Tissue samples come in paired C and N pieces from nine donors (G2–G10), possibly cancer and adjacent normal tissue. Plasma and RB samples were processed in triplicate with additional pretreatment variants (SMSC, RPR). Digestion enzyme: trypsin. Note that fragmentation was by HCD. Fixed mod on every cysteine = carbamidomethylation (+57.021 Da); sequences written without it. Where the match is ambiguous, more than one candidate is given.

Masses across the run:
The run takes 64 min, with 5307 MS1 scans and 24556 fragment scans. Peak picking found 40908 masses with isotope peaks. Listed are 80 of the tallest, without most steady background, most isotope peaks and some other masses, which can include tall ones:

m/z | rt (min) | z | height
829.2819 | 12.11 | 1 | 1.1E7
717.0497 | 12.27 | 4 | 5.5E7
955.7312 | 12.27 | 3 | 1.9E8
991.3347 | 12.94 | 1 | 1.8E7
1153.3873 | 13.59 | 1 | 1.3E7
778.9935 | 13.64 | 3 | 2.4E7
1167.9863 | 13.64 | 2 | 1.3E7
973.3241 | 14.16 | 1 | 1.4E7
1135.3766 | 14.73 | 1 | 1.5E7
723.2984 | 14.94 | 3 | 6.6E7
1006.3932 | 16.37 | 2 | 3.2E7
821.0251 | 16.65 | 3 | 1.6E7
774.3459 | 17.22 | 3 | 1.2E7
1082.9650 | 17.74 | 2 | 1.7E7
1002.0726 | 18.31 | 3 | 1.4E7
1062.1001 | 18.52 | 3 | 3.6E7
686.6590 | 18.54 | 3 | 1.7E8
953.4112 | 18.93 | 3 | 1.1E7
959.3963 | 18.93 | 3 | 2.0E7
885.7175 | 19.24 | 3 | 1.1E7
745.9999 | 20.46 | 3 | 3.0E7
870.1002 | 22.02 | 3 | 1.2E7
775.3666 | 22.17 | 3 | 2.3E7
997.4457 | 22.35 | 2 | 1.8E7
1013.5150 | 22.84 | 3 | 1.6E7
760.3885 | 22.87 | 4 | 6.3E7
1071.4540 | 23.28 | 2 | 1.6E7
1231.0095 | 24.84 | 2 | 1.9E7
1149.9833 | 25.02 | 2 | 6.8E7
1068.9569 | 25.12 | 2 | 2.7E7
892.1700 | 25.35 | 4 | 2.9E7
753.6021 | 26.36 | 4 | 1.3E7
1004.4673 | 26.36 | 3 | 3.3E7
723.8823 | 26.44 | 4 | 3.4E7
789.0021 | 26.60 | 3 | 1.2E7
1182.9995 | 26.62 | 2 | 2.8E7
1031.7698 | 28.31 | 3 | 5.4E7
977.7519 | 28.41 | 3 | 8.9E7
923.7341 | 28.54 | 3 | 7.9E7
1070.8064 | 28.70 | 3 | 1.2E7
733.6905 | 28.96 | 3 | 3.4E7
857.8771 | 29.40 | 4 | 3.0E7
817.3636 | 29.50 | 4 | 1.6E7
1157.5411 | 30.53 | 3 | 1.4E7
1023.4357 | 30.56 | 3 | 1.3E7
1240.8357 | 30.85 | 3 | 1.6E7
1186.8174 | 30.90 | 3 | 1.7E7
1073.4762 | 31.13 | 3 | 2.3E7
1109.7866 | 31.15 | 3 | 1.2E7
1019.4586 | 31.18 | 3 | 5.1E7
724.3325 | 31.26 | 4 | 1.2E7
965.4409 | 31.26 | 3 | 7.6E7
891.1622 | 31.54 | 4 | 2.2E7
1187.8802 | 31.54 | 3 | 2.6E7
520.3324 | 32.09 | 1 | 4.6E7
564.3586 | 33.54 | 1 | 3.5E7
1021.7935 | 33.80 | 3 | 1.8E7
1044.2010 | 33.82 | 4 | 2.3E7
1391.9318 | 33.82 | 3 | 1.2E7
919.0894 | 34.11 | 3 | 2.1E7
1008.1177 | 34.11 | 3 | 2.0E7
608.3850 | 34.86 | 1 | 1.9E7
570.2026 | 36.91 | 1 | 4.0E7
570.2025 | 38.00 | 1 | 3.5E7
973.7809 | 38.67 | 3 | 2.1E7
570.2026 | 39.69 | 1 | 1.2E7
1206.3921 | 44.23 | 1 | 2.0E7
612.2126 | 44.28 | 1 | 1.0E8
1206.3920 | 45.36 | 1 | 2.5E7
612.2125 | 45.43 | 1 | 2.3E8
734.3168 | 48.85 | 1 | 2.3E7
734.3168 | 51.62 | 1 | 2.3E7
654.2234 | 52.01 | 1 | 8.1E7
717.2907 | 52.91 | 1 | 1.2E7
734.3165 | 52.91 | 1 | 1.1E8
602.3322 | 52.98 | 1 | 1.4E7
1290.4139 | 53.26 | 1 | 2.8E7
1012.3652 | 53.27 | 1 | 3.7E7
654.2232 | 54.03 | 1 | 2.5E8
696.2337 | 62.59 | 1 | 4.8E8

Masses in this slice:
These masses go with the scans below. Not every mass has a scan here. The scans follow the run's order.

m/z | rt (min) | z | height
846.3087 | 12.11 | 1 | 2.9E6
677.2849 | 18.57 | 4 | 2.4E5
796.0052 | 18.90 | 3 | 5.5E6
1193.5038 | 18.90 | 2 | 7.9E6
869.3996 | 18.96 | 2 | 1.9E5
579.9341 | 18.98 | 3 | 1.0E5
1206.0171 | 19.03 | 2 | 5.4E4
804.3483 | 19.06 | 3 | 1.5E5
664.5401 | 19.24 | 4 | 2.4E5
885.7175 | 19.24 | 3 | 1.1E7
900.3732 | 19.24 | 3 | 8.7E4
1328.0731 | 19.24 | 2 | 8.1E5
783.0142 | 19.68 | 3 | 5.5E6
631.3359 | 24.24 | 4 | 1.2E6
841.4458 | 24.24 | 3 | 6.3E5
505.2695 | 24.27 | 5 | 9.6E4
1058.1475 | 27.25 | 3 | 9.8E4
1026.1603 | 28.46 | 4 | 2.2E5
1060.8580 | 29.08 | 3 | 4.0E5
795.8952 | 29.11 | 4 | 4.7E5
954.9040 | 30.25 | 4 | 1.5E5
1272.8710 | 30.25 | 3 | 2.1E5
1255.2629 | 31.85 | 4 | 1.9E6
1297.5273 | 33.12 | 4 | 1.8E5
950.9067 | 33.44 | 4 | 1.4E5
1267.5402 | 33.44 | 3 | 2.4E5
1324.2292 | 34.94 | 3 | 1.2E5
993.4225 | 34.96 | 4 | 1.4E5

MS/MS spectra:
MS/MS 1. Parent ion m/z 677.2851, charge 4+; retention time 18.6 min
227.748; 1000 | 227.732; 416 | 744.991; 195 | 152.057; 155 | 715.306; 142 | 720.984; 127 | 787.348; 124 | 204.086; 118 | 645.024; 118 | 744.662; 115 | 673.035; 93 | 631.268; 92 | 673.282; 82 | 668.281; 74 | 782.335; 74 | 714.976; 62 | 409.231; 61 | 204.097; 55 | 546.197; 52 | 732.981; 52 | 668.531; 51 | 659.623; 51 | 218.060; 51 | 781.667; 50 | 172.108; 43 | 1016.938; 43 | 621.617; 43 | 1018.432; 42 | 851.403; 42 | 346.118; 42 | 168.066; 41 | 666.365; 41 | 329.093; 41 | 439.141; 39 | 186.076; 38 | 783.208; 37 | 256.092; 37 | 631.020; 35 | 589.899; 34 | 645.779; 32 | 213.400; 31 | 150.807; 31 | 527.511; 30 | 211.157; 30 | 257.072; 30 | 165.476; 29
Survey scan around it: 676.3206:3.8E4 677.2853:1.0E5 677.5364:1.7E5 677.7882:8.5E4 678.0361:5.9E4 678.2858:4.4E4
Putative IDs:
1. [+42.0106]-SGCQAQGDCCSRPYGAQDKEHPR - 90%
Matched peaks: y3 at 409.231, y5 at 666.365, y17²⁺ at 1016.938, y18³⁺ at 720.984, y19³⁺ at 744.662, y20³⁺ at 787.348, y22⁴⁺ at 645.024, b5 at 546.197, b3-H2O at 329.093, precursor-NH3⁴⁺ at 673.035, precursor-NH3⁴⁺ M+1 at 673.282, y19³⁺ M+1 at 744.991

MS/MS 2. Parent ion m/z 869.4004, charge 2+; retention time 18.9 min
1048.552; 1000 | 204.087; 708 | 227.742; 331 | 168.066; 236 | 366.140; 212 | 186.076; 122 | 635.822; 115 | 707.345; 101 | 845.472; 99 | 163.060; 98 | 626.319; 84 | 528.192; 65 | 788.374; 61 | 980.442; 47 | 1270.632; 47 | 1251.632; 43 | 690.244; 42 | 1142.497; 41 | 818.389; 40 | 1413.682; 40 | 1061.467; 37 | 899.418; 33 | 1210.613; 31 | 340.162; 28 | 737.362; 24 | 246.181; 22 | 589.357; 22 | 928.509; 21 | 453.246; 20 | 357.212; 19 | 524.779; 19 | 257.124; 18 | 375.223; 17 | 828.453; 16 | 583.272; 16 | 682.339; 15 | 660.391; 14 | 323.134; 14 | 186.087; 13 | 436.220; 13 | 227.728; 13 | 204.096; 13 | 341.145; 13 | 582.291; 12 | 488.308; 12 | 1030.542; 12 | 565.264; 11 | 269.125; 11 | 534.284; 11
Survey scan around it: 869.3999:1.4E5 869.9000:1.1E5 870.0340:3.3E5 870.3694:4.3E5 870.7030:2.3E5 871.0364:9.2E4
Putative IDs:
1. AN[+892.3172]ATIEVK - 90%
Matched peaks: y2 at 246.181, y3 at 375.223, y4 at 488.308, y5 at 589.357, y6 at 660.391, b2 at 186.087, b3 at 257.124, y3-H2O at 357.212, b4-H2O at 340.162, b4-NH3 at 341.145, b5-H2O at 453.246, b6-H2O at 582.291, b6-NH3 at 583.272, b7-NH3 at 682.339, oxonium HexNAc-2H2O at 168.066, oxonium HexNAc-H2O at 186.076, oxonium HexNAc at 204.087, oxonium HexHexNAc at 366.140, Y1²⁺ at 524.779, oxonium Hex2HexNAc at 528.192, Y2²⁺ at 626.319, Y3²⁺ at 707.345, Y4²⁺ at 788.374, Y0 at 845.472, Y1 at 1048.552, Y2 at 1251.632, Y3 at 1413.682

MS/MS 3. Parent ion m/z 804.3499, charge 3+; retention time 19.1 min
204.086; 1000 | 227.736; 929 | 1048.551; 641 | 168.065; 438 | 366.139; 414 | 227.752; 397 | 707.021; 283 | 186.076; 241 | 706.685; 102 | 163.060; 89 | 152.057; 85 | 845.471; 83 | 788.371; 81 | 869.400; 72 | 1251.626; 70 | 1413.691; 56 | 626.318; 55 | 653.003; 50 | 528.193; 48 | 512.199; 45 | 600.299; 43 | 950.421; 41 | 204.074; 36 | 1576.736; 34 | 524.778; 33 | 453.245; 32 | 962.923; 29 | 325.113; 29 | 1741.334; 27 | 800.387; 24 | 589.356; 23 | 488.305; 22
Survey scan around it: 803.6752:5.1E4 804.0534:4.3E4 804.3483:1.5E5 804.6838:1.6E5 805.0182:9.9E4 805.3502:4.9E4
Putative IDs:
1. AN[+1565.5601]ATIEVK - 90%
Matched peaks: y4 at 488.305, y5 at 589.356, b6 at 600.299, b5-H2O at 453.245, oxonium HexNAc-2H2O at 168.065, oxonium HexNAc-H2O at 186.076, oxonium HexNAc at 204.086, oxonium HexHexNAc at 366.139, oxonium HexHexNAcFuc at 512.199, Y1²⁺ at 524.778, oxonium Hex2HexNAc at 528.193, Y2²⁺ at 626.318, Y4²⁺ at 788.371, Y0 at 845.471, Y5²⁺ at 869.400, Y1 at 1048.551, Y2 at 1251.626, Y3 at 1413.691

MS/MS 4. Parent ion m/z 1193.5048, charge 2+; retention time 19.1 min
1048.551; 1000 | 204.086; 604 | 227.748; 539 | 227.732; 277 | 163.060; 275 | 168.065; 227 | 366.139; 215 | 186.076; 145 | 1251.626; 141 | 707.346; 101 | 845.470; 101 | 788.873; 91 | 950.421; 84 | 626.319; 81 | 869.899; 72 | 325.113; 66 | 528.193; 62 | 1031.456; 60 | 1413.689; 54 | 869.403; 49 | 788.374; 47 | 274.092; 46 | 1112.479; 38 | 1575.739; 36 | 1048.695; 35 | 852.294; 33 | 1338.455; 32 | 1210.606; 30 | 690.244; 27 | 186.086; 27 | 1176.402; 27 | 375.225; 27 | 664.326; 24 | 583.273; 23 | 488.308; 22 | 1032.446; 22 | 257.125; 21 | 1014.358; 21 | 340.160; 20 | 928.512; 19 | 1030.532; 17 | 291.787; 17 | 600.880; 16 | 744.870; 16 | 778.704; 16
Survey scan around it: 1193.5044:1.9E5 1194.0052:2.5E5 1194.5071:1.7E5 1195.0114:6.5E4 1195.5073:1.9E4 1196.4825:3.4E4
Putative IDs:
1. AN[+1540.5285]ATIEVK - 90%
Matched peaks: y3 at 375.225, y4 at 488.308, b2 at 186.086, b3 at 257.125, b4-H2O at 340.160, b6-NH3 at 583.273, oxonium HexNAc-2H2O at 168.065, oxonium HexNAc-H2O at 186.076, oxonium HexNAc at 204.086, oxonium HexHexNAc at 366.139, oxonium Hex2HexNAc at 528.193, Y2²⁺ at 626.319, Y3²⁺ at 707.346, Y4²⁺ at 788.374, Y0 at 845.470, Y5²⁺ at 869.403, Y1 at 1048.551, Y2 at 1251.626, Y3 at 1413.689, Y4 at 1575.739, Y5²⁺ M+1 at 869.899

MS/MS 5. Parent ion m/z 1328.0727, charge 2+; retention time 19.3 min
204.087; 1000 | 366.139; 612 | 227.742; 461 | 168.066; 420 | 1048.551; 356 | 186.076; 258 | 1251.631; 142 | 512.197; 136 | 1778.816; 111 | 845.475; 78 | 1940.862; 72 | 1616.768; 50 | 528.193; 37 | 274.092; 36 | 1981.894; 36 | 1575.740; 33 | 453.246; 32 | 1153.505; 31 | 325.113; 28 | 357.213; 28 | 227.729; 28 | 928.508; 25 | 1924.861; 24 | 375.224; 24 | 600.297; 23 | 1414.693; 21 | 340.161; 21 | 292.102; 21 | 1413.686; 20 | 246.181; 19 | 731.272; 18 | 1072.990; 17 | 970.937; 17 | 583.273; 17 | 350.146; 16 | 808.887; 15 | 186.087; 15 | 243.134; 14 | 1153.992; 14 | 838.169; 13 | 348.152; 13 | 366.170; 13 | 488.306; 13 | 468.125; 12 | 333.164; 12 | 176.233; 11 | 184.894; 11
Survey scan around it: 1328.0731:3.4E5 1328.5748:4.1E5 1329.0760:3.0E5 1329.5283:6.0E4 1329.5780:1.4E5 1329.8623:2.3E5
Putative IDs:
1. ANATIEVK plus an N-glycan near 1810 Da; its composition is open - 90%
Matched peaks: y2 at 246.181, y3 at 375.224, y4 at 488.306, b2 at 186.087, b6 at 600.297, y3-H2O at 357.213, b4-H2O at 340.161, b5-H2O at 453.246, b6-NH3 at 583.273, oxonium HexNAc-2H2O at 168.066, oxonium HexNAc-H2O at 186.076, oxonium HexNAc at 204.087, oxonium HexHexNAc at 366.139, oxonium HexHexNAcFuc at 512.197, oxonium Hex2HexNAc at 528.193, Y0 at 845.475, Y1 at 1048.551, Y2 at 1251.631, Y3 at 1413.686, Y4 at 1575.740, IE internal at 243.134, Y3 M+1 at 1414.693

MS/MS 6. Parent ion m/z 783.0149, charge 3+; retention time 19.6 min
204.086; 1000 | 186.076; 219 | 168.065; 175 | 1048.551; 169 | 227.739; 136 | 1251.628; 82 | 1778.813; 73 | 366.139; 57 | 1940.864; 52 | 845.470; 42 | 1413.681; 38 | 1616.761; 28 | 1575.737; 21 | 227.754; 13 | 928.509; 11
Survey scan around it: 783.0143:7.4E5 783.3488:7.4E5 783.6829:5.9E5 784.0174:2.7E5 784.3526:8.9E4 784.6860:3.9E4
Putative IDs: unknown

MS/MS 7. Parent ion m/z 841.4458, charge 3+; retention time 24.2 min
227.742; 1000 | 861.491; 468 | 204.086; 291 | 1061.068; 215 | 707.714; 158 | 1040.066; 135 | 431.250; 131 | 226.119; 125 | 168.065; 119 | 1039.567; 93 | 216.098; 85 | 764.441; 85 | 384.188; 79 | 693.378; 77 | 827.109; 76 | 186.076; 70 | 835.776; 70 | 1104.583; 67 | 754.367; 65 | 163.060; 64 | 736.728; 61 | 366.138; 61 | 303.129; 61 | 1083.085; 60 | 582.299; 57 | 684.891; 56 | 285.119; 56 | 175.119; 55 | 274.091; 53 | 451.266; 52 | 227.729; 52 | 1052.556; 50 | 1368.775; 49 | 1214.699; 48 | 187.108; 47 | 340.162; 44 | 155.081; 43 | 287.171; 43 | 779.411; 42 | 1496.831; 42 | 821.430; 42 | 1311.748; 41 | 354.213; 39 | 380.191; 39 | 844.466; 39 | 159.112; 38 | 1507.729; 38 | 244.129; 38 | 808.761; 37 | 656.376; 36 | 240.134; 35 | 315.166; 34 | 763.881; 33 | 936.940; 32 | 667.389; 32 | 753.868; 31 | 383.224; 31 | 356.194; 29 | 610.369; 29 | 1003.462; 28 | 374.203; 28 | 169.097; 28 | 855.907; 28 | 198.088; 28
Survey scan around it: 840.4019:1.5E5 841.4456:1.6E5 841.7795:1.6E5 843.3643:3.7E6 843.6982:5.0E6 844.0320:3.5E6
Putative IDs:
1. VSGASPGGQQR[+0.9840]QGPPQKPPGPAGPIR - 98%
Matched peaks: y1 at 175.119, y6 at 610.369, y7 at 667.389, y8 at 764.441, y9 at 861.491, y9²⁺ at 431.250, y12 at 1214.699, y13 at 1311.748, y13²⁺ at 656.376, y14 at 1368.775, y14²⁺ at 684.891, y15 at 1496.831, y21²⁺ at 1061.068, y22²⁺ at 1104.583, y24³⁺ at 779.411, b2 at 187.108, b3 at 244.129, b4 at 315.166, y9-NH3 at 844.466, y21-NH3²⁺ at 1052.556, b2-H2O at 169.097, b3-H2O at 226.119, b5-H2O at 384.188, a2 at 159.112, a4 at 287.171, precursor-NH3³⁺ at 835.776, SGA-H2O internal at 198.088, SGA internal at 216.098, SGAS internal at 303.129, PGGQ internal at 340.162, PQK internal at 354.213, QGPP internal at 380.191, PPQK internal at 451.266

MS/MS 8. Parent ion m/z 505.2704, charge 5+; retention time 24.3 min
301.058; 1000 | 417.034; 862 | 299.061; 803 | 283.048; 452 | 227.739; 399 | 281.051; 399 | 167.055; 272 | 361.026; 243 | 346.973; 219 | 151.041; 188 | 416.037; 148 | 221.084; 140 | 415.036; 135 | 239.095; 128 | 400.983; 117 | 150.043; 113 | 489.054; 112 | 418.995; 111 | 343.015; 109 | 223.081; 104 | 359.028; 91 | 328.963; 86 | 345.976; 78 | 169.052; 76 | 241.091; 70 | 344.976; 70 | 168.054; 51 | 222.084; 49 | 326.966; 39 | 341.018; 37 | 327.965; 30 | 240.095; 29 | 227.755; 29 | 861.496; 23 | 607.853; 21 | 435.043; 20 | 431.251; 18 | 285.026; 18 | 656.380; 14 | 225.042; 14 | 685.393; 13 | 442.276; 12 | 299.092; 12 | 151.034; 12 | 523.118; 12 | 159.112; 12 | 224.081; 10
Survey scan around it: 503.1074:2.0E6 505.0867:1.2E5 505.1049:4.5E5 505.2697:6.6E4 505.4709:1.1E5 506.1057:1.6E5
Putative IDs:
1. VSGASPGGQQRQ[+0.9840]GPPQKPPGPAGPIR - 20%
2. VSGASPGGQQ[+0.9840]RQGPPQKPPGPAGPIR - 20%
3. VSGASPGGQ[+0.9840]QRQGPPQKPPGPAGPIR - 20%
4. other - 40%
Matched peaks for the leading candidate: y4 at 442.276, y9 at 861.496, y9²⁺ at 431.251, y12²⁺ at 607.853, y13²⁺ at 656.380, a2 at 159.112

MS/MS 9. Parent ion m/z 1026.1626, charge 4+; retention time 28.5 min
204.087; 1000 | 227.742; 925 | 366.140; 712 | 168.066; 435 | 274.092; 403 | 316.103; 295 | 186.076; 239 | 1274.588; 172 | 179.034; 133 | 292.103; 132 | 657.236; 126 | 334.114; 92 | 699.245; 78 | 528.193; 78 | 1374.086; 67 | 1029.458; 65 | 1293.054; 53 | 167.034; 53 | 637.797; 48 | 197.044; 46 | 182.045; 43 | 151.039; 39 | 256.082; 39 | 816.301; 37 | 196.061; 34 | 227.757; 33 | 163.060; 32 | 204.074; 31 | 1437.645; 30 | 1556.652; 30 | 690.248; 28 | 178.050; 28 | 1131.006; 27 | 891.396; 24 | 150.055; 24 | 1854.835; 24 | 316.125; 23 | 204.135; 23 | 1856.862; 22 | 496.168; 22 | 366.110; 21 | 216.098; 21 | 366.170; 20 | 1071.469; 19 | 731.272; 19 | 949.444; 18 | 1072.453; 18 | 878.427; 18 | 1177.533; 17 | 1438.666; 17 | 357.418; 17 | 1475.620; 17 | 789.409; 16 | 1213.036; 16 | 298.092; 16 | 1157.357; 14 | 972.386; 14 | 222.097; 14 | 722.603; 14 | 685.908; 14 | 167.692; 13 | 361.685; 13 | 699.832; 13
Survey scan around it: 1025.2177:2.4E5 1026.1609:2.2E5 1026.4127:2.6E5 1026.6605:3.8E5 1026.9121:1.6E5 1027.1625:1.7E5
Putative IDs:
1. N[+2245.7990]TTTYPPMCSQDGVVGK at M+1 - 90%
Matched peaks: y2 at 204.135, y8 at 789.409, y9 at 949.444, y11 at 1177.533, y12 at 1274.588, y12²⁺ at 637.797, y13 at 1437.645, b2 at 216.098, oxonium HexNAc-2H2O at 168.066, oxonium HexNAc-H2O at 186.076, oxonium HexNAc at 204.087, oxonium NeuAc-H2O at 274.092, oxonium NeuAc at 292.103, oxonium HexHexNAc at 366.140, oxonium Hex2HexNAc at 528.193, oxonium HexHexNAcNeuAc at 657.236, Y1²⁺ at 1029.458, Y2²⁺ at 1131.006, Y4²⁺ at 1293.054, Y5²⁺ at 1374.086, Y0 at 1854.835

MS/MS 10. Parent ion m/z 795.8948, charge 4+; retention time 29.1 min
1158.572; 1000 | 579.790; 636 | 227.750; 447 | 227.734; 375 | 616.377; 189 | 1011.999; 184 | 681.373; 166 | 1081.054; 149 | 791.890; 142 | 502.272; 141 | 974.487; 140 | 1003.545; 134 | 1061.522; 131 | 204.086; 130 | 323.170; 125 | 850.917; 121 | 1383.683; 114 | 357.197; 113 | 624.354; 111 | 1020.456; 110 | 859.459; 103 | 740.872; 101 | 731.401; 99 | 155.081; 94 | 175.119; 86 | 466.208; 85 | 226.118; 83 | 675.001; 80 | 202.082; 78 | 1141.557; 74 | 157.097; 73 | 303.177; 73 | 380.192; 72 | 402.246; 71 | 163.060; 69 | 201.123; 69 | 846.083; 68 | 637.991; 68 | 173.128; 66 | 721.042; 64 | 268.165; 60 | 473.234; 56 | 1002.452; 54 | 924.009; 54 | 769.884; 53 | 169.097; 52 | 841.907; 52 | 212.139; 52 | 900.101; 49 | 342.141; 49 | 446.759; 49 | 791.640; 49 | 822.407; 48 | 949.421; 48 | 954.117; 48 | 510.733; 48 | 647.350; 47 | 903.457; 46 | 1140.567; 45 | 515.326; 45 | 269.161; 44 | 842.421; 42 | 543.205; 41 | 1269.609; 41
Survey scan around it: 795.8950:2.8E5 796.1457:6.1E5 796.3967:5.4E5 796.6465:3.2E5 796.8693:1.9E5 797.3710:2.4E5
Putative IDs:
1. ISNSASSSGTGAPMKPAVGPPQPSDQDTLVQR - 99%
Matched peaks: y1 at 175.119, y2 at 303.177, y3 at 402.246, y4 at 515.326, y5 at 616.377, y6 at 731.401, y7 at 859.459, y8 at 974.487, y9 at 1061.522, y10 at 1158.572, y10²⁺ at 579.790, y12 at 1383.683, y13²⁺ at 740.872, y20²⁺ at 1081.054, y20³⁺ at 721.042, b2 at 201.123, b5 at 473.234, b11 at 949.421, b12 at 1020.456, b18²⁺ at 822.407, b19²⁺ at 850.917, b22²⁺ at 1011.999, y6-H2O²⁺ at 357.197, y10-H2O at 1140.567, y11-NH3 at 1269.609, b12-H2O at 1002.452, b19-H2O²⁺ at 841.907, a2 at 173.128, precursor-NH3⁴⁺ at 791.640, GP internal at 155.081, VG internal at 157.097, AP internal at 169.097, SN internal at 202.082, PQ internal at 226.118, PAV internal at 268.165, PPQ internal at 323.170, GPPQ internal at 380.192, PSDQD internal at 543.205, PMKPAV internal at 624.354, precursor-NH3⁴⁺ M+1 at 791.890

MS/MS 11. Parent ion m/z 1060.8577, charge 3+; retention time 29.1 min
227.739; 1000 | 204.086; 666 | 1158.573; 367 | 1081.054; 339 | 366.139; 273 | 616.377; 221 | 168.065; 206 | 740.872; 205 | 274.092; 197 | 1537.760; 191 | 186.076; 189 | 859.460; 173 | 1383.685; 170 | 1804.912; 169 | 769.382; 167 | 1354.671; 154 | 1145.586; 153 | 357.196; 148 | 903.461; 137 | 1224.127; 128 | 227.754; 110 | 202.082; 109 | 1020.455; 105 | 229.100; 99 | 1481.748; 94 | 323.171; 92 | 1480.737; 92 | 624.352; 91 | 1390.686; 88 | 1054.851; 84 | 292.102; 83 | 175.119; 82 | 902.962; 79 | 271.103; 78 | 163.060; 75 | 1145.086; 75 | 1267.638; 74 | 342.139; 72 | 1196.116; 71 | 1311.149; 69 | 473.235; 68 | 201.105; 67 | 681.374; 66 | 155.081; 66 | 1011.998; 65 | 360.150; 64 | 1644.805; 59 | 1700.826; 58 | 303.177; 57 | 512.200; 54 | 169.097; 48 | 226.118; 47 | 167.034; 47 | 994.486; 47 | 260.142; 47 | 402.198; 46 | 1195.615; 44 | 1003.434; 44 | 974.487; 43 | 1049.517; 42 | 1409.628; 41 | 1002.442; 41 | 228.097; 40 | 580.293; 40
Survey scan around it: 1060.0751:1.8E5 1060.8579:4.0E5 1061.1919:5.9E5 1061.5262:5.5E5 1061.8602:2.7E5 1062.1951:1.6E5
The same neutral mass as scan 10, at another charge and at about the same time. Shared peaks include that scan's y2, y5, y7, y8, y10, y12, y13²⁺ and y20²⁺.
Putative IDs:
1. ISNSASSSGTGAPMKPAVGPPQPSDQDTLVQR - 99%
Matched peaks: y1 at 175.119, y2 at 303.177, y5 at 616.377, y7 at 859.460, y8 at 974.487, y10 at 1158.573, y12 at 1383.685, y13 at 1480.737, y13²⁺ at 740.872, y14 at 1537.760, y14²⁺ at 769.382, y17 at 1804.912, y17²⁺ at 902.962, y20²⁺ at 1081.054, y22²⁺ at 1145.086, y23²⁺ at 1195.615, y24²⁺ at 1224.127, y25²⁺ at 1267.638, y26²⁺ at 1311.149, y27²⁺ at 1354.671, b4 at 402.198, b5 at 473.235, b12 at 1020.455, b19 at 1700.826, b22²⁺ at 1011.998, y6-H2O²⁺ at 357.196, b12-H2O at 1002.442, b12-NH3 at 1003.434, precursor-H2O³⁺ at 1054.851, GP internal at 155.081, AP internal at 169.097, PM-CO internal at 201.105, SN internal at 202.082, PQ internal at 226.118, PM internal at 229.100, MK internal at 260.142, PPQ internal at 323.171, SNSA internal at 360.150, PMKPAV internal at 624.352, y17²⁺ M+1 at 903.461, y22²⁺ M+1 at 1145.586, y23²⁺ M+1 at 1196.116, y13 M+1 at 1481.748

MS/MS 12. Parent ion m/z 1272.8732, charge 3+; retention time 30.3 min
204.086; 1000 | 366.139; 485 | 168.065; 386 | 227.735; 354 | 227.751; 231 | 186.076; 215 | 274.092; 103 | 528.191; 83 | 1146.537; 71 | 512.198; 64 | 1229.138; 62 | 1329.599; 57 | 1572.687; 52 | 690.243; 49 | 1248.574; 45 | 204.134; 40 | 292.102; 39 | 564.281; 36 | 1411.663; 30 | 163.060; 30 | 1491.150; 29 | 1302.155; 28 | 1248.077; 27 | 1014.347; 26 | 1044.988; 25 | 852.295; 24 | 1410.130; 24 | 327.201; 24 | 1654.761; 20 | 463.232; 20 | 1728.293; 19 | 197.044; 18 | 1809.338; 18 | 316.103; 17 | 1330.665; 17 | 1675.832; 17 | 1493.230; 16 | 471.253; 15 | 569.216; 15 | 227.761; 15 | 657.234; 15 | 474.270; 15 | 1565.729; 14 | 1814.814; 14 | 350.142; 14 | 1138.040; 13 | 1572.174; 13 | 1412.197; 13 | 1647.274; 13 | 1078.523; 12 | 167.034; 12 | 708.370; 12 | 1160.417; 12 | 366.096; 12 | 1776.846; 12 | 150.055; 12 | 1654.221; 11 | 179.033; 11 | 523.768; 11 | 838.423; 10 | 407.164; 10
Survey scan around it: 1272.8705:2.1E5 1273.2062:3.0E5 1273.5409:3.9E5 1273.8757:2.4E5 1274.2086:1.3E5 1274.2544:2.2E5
Putative IDs:
1. VINFYAGANQSM[+15.9949]NVTCVGK with an N-glycan of about 1728 Da, composition not settled - 90%
Matched peaks: y2 at 204.134, y4 at 463.232, y5 at 564.281, b3 at 327.201, b4 at 474.270, b6 at 708.370, b10 at 1078.523, oxonium HexNAc-2H2O at 168.065, oxonium HexNAc-H2O at 186.076, oxonium HexNAc at 204.086, oxonium HexHexNAc at 366.139, oxonium HexHexNAcFuc at 512.198, oxonium Hex2HexNAc at 528.191, Y0²⁺ at 1044.988, Y1²⁺ at 1146.537, Y2²⁺ at 1248.077, Y4²⁺ at 1410.130, Y5²⁺ at 1491.150, Y2²⁺ M+1 at 1248.574

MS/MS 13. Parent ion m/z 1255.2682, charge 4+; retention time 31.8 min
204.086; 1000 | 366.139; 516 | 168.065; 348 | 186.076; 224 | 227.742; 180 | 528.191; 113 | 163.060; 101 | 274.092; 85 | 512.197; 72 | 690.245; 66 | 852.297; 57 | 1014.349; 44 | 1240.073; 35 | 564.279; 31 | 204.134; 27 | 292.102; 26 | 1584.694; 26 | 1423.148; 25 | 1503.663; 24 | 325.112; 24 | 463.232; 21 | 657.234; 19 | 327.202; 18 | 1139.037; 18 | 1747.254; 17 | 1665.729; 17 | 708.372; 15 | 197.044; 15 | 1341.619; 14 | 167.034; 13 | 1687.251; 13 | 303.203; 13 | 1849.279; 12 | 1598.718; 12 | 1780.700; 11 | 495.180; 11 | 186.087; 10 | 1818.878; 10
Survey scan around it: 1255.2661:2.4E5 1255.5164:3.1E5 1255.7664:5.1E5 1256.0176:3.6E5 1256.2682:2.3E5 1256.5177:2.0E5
Putative IDs: unassigned

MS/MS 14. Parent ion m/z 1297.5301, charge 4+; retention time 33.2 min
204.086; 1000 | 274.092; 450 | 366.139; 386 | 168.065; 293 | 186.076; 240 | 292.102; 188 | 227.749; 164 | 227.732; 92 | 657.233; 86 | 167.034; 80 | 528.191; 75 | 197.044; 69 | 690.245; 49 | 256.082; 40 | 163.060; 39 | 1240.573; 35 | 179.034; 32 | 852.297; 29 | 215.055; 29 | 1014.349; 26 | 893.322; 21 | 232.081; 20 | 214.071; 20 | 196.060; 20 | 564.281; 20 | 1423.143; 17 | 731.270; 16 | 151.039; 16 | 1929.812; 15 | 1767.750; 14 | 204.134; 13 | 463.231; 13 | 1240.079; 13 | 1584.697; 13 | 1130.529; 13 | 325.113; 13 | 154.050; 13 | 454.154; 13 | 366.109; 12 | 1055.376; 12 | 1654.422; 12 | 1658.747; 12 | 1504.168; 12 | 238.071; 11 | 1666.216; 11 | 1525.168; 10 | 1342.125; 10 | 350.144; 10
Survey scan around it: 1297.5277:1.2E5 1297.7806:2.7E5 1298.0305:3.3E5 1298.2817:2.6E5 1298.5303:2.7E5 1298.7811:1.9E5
Putative IDs: no peptide assigned

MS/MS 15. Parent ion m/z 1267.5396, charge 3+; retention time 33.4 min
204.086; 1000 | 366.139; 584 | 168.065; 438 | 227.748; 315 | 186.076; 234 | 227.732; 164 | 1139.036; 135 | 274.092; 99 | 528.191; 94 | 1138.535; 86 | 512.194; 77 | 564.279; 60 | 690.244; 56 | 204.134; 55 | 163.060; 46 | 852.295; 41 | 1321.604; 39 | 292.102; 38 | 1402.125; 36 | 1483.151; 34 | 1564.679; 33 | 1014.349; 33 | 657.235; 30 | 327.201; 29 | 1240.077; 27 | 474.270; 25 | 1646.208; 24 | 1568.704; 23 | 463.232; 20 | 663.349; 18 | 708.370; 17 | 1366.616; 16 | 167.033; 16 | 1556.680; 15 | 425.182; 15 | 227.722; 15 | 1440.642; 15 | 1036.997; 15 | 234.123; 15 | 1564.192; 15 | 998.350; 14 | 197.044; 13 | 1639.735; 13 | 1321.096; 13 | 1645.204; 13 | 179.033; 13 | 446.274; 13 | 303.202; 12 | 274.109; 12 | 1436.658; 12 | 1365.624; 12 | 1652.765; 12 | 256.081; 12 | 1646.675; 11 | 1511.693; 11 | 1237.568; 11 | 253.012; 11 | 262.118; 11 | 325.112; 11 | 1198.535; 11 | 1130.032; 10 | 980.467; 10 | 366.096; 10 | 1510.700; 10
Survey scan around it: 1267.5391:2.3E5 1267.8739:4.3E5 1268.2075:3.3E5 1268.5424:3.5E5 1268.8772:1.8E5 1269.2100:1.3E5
Putative IDs:
1. VINFYAGANQSMNVTCVGK carrying about 1728 Da of N-glycan of unsettled composition - 90%
Matched peaks: y2 at 204.134, y3 at 303.202, y4 at 463.232, y5 at 564.279, y6 at 663.349, y11 at 1237.568, y13 at 1365.624, y14 at 1436.658, b3 at 327.201, b4 at 474.270, b6 at 708.370, a4 at 446.274, oxonium HexNAc-2H2O at 168.065, oxonium HexNAc-H2O at 186.076, oxonium HexNAc at 204.086, oxonium HexHexNAc at 366.139, oxonium HexHexNAcFuc at 512.194, oxonium Hex2HexNAc at 528.191, Y0²⁺ at 1036.997, Y1²⁺ at 1138.535, Y2²⁺ at 1240.077, Y3²⁺ at 1321.096, Y4²⁺ at 1402.125, Y5²⁺ at 1483.151, NF-CO internal at 234.123, NF internal at 262.118, NFY internal at 425.182, Y1²⁺ M+1 at 1139.036, Y3²⁺ M+1 at 1321.604, y13 M+1 at 1366.616

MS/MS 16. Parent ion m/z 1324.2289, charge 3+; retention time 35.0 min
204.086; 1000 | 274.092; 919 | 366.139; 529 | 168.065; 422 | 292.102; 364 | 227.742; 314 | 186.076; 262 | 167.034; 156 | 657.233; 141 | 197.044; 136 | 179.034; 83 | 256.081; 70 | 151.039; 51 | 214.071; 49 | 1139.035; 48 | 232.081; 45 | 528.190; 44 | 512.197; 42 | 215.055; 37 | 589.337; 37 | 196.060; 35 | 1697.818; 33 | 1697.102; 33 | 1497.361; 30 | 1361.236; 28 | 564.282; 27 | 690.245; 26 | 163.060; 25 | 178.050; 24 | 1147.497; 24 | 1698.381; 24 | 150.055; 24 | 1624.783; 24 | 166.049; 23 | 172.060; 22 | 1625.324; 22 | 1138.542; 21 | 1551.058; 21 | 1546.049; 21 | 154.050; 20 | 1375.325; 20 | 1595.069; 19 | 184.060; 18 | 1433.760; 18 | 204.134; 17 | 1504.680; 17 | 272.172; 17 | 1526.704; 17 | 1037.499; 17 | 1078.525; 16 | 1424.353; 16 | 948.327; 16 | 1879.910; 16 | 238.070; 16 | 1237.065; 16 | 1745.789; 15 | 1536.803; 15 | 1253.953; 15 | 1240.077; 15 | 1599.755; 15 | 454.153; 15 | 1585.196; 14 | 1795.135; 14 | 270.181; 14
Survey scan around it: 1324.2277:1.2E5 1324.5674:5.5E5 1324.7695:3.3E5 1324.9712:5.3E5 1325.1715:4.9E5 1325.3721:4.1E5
Putative IDs:
1. VINFYAGANQSMNVTCVGK, carrying an N-glycan of composition HexNAc4Hex4Fuc1NeuAc1 (+1897.682 Da) at an undetermined site - 90%
Matched peaks: y2 at 204.134, y5 at 564.282, y15 at 1599.755, b10 at 1078.525, oxonium HexNAc-2H2O at 168.065, oxonium HexNAc-H2O at 186.076, oxonium HexNAc at 204.086, oxonium NeuAc-H2O at 274.092, oxonium NeuAc at 292.102, oxonium HexHexNAc at 366.139, oxonium HexHexNAcFuc at 512.197, oxonium Hex2HexNAc at 528.190, oxonium HexHexNAcNeuAc at 657.233, Y1²⁺ at 1138.542, Y2²⁺ at 1240.077, Y1²⁺ M+1 at 1139.035

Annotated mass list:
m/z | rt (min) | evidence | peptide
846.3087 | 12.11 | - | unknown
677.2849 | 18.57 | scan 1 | [+42.0106]-SGCQAQGDCCSRPYGAQDKEHPR
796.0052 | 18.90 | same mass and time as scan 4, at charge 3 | AN[+1540.5285]ATIEVK
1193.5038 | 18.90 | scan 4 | AN[+1540.5285]ATIEVK
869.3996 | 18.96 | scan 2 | AN[+892.3172]ATIEVK
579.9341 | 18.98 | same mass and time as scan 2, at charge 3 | AN[+892.3172]ATIEVK
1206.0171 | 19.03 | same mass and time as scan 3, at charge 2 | AN[+1565.5601]ATIEVK
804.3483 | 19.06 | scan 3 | AN[+1565.5601]ATIEVK
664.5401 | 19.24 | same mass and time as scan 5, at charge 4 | ANATIEVK, glycosylated (about 1810 Da of glycan, composition uncertain)
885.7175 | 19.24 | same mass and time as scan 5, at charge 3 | ANATIEVK, glycosylated (about 1810 Da of glycan, composition uncertain)
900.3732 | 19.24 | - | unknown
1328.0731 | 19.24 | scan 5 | ANATIEVK with an N-glycan of about 1810 Da, composition not settled
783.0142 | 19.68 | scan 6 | unknown
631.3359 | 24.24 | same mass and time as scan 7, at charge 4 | VSGASPGGQQR[+0.9840]QGPPQKPPGPAGPIR
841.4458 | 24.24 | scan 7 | VSGASPGGQQR[+0.9840]QGPPQKPPGPAGPIR
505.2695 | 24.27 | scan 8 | VSGASPGGQQRQ[+0.9840]GPPQKPPGPAGPIR (only a guess)
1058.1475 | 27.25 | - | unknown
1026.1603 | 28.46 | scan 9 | N[+2245.7990]TTTYPPMCSQDGVVGK at M+1
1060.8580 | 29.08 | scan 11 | ISNSASSSGTGAPMKPAVGPPQPSDQDTLVQR
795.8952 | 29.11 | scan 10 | ISNSASSSGTGAPMKPAVGPPQPSDQDTLVQR
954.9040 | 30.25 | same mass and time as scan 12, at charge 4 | VINFYAGANQSM[+15.9949]NVTCVGK with an N-glycan of about 1728 Da, composition not settled
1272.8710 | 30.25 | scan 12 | VINFYAGANQSM[+15.9949]NVTCVGK, glycosylated (about 1728 Da of glycan, composition uncertain)
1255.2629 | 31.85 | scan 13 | unknown
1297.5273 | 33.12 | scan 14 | unknown
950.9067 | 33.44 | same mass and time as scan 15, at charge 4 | VINFYAGANQSMNVTCVGK carrying about 1728 Da of N-glycan of unsettled composition
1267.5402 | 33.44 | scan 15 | VINFYAGANQSMNVTCVGK carrying about 1728 Da of N-glycan of unsettled composition
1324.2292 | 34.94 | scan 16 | VINFYAGANQSMNVTCVGK plus an N-glycan of composition HexNAc4Hex4Fuc1NeuAc1 (+1897.682 Da), site not determined
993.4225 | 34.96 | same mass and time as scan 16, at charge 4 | VINFYAGANQSMNVTCVGK with an N-glycan of composition HexNAc4Hex4Fuc1NeuAc1 (+1897.682 Da) (unlocalised)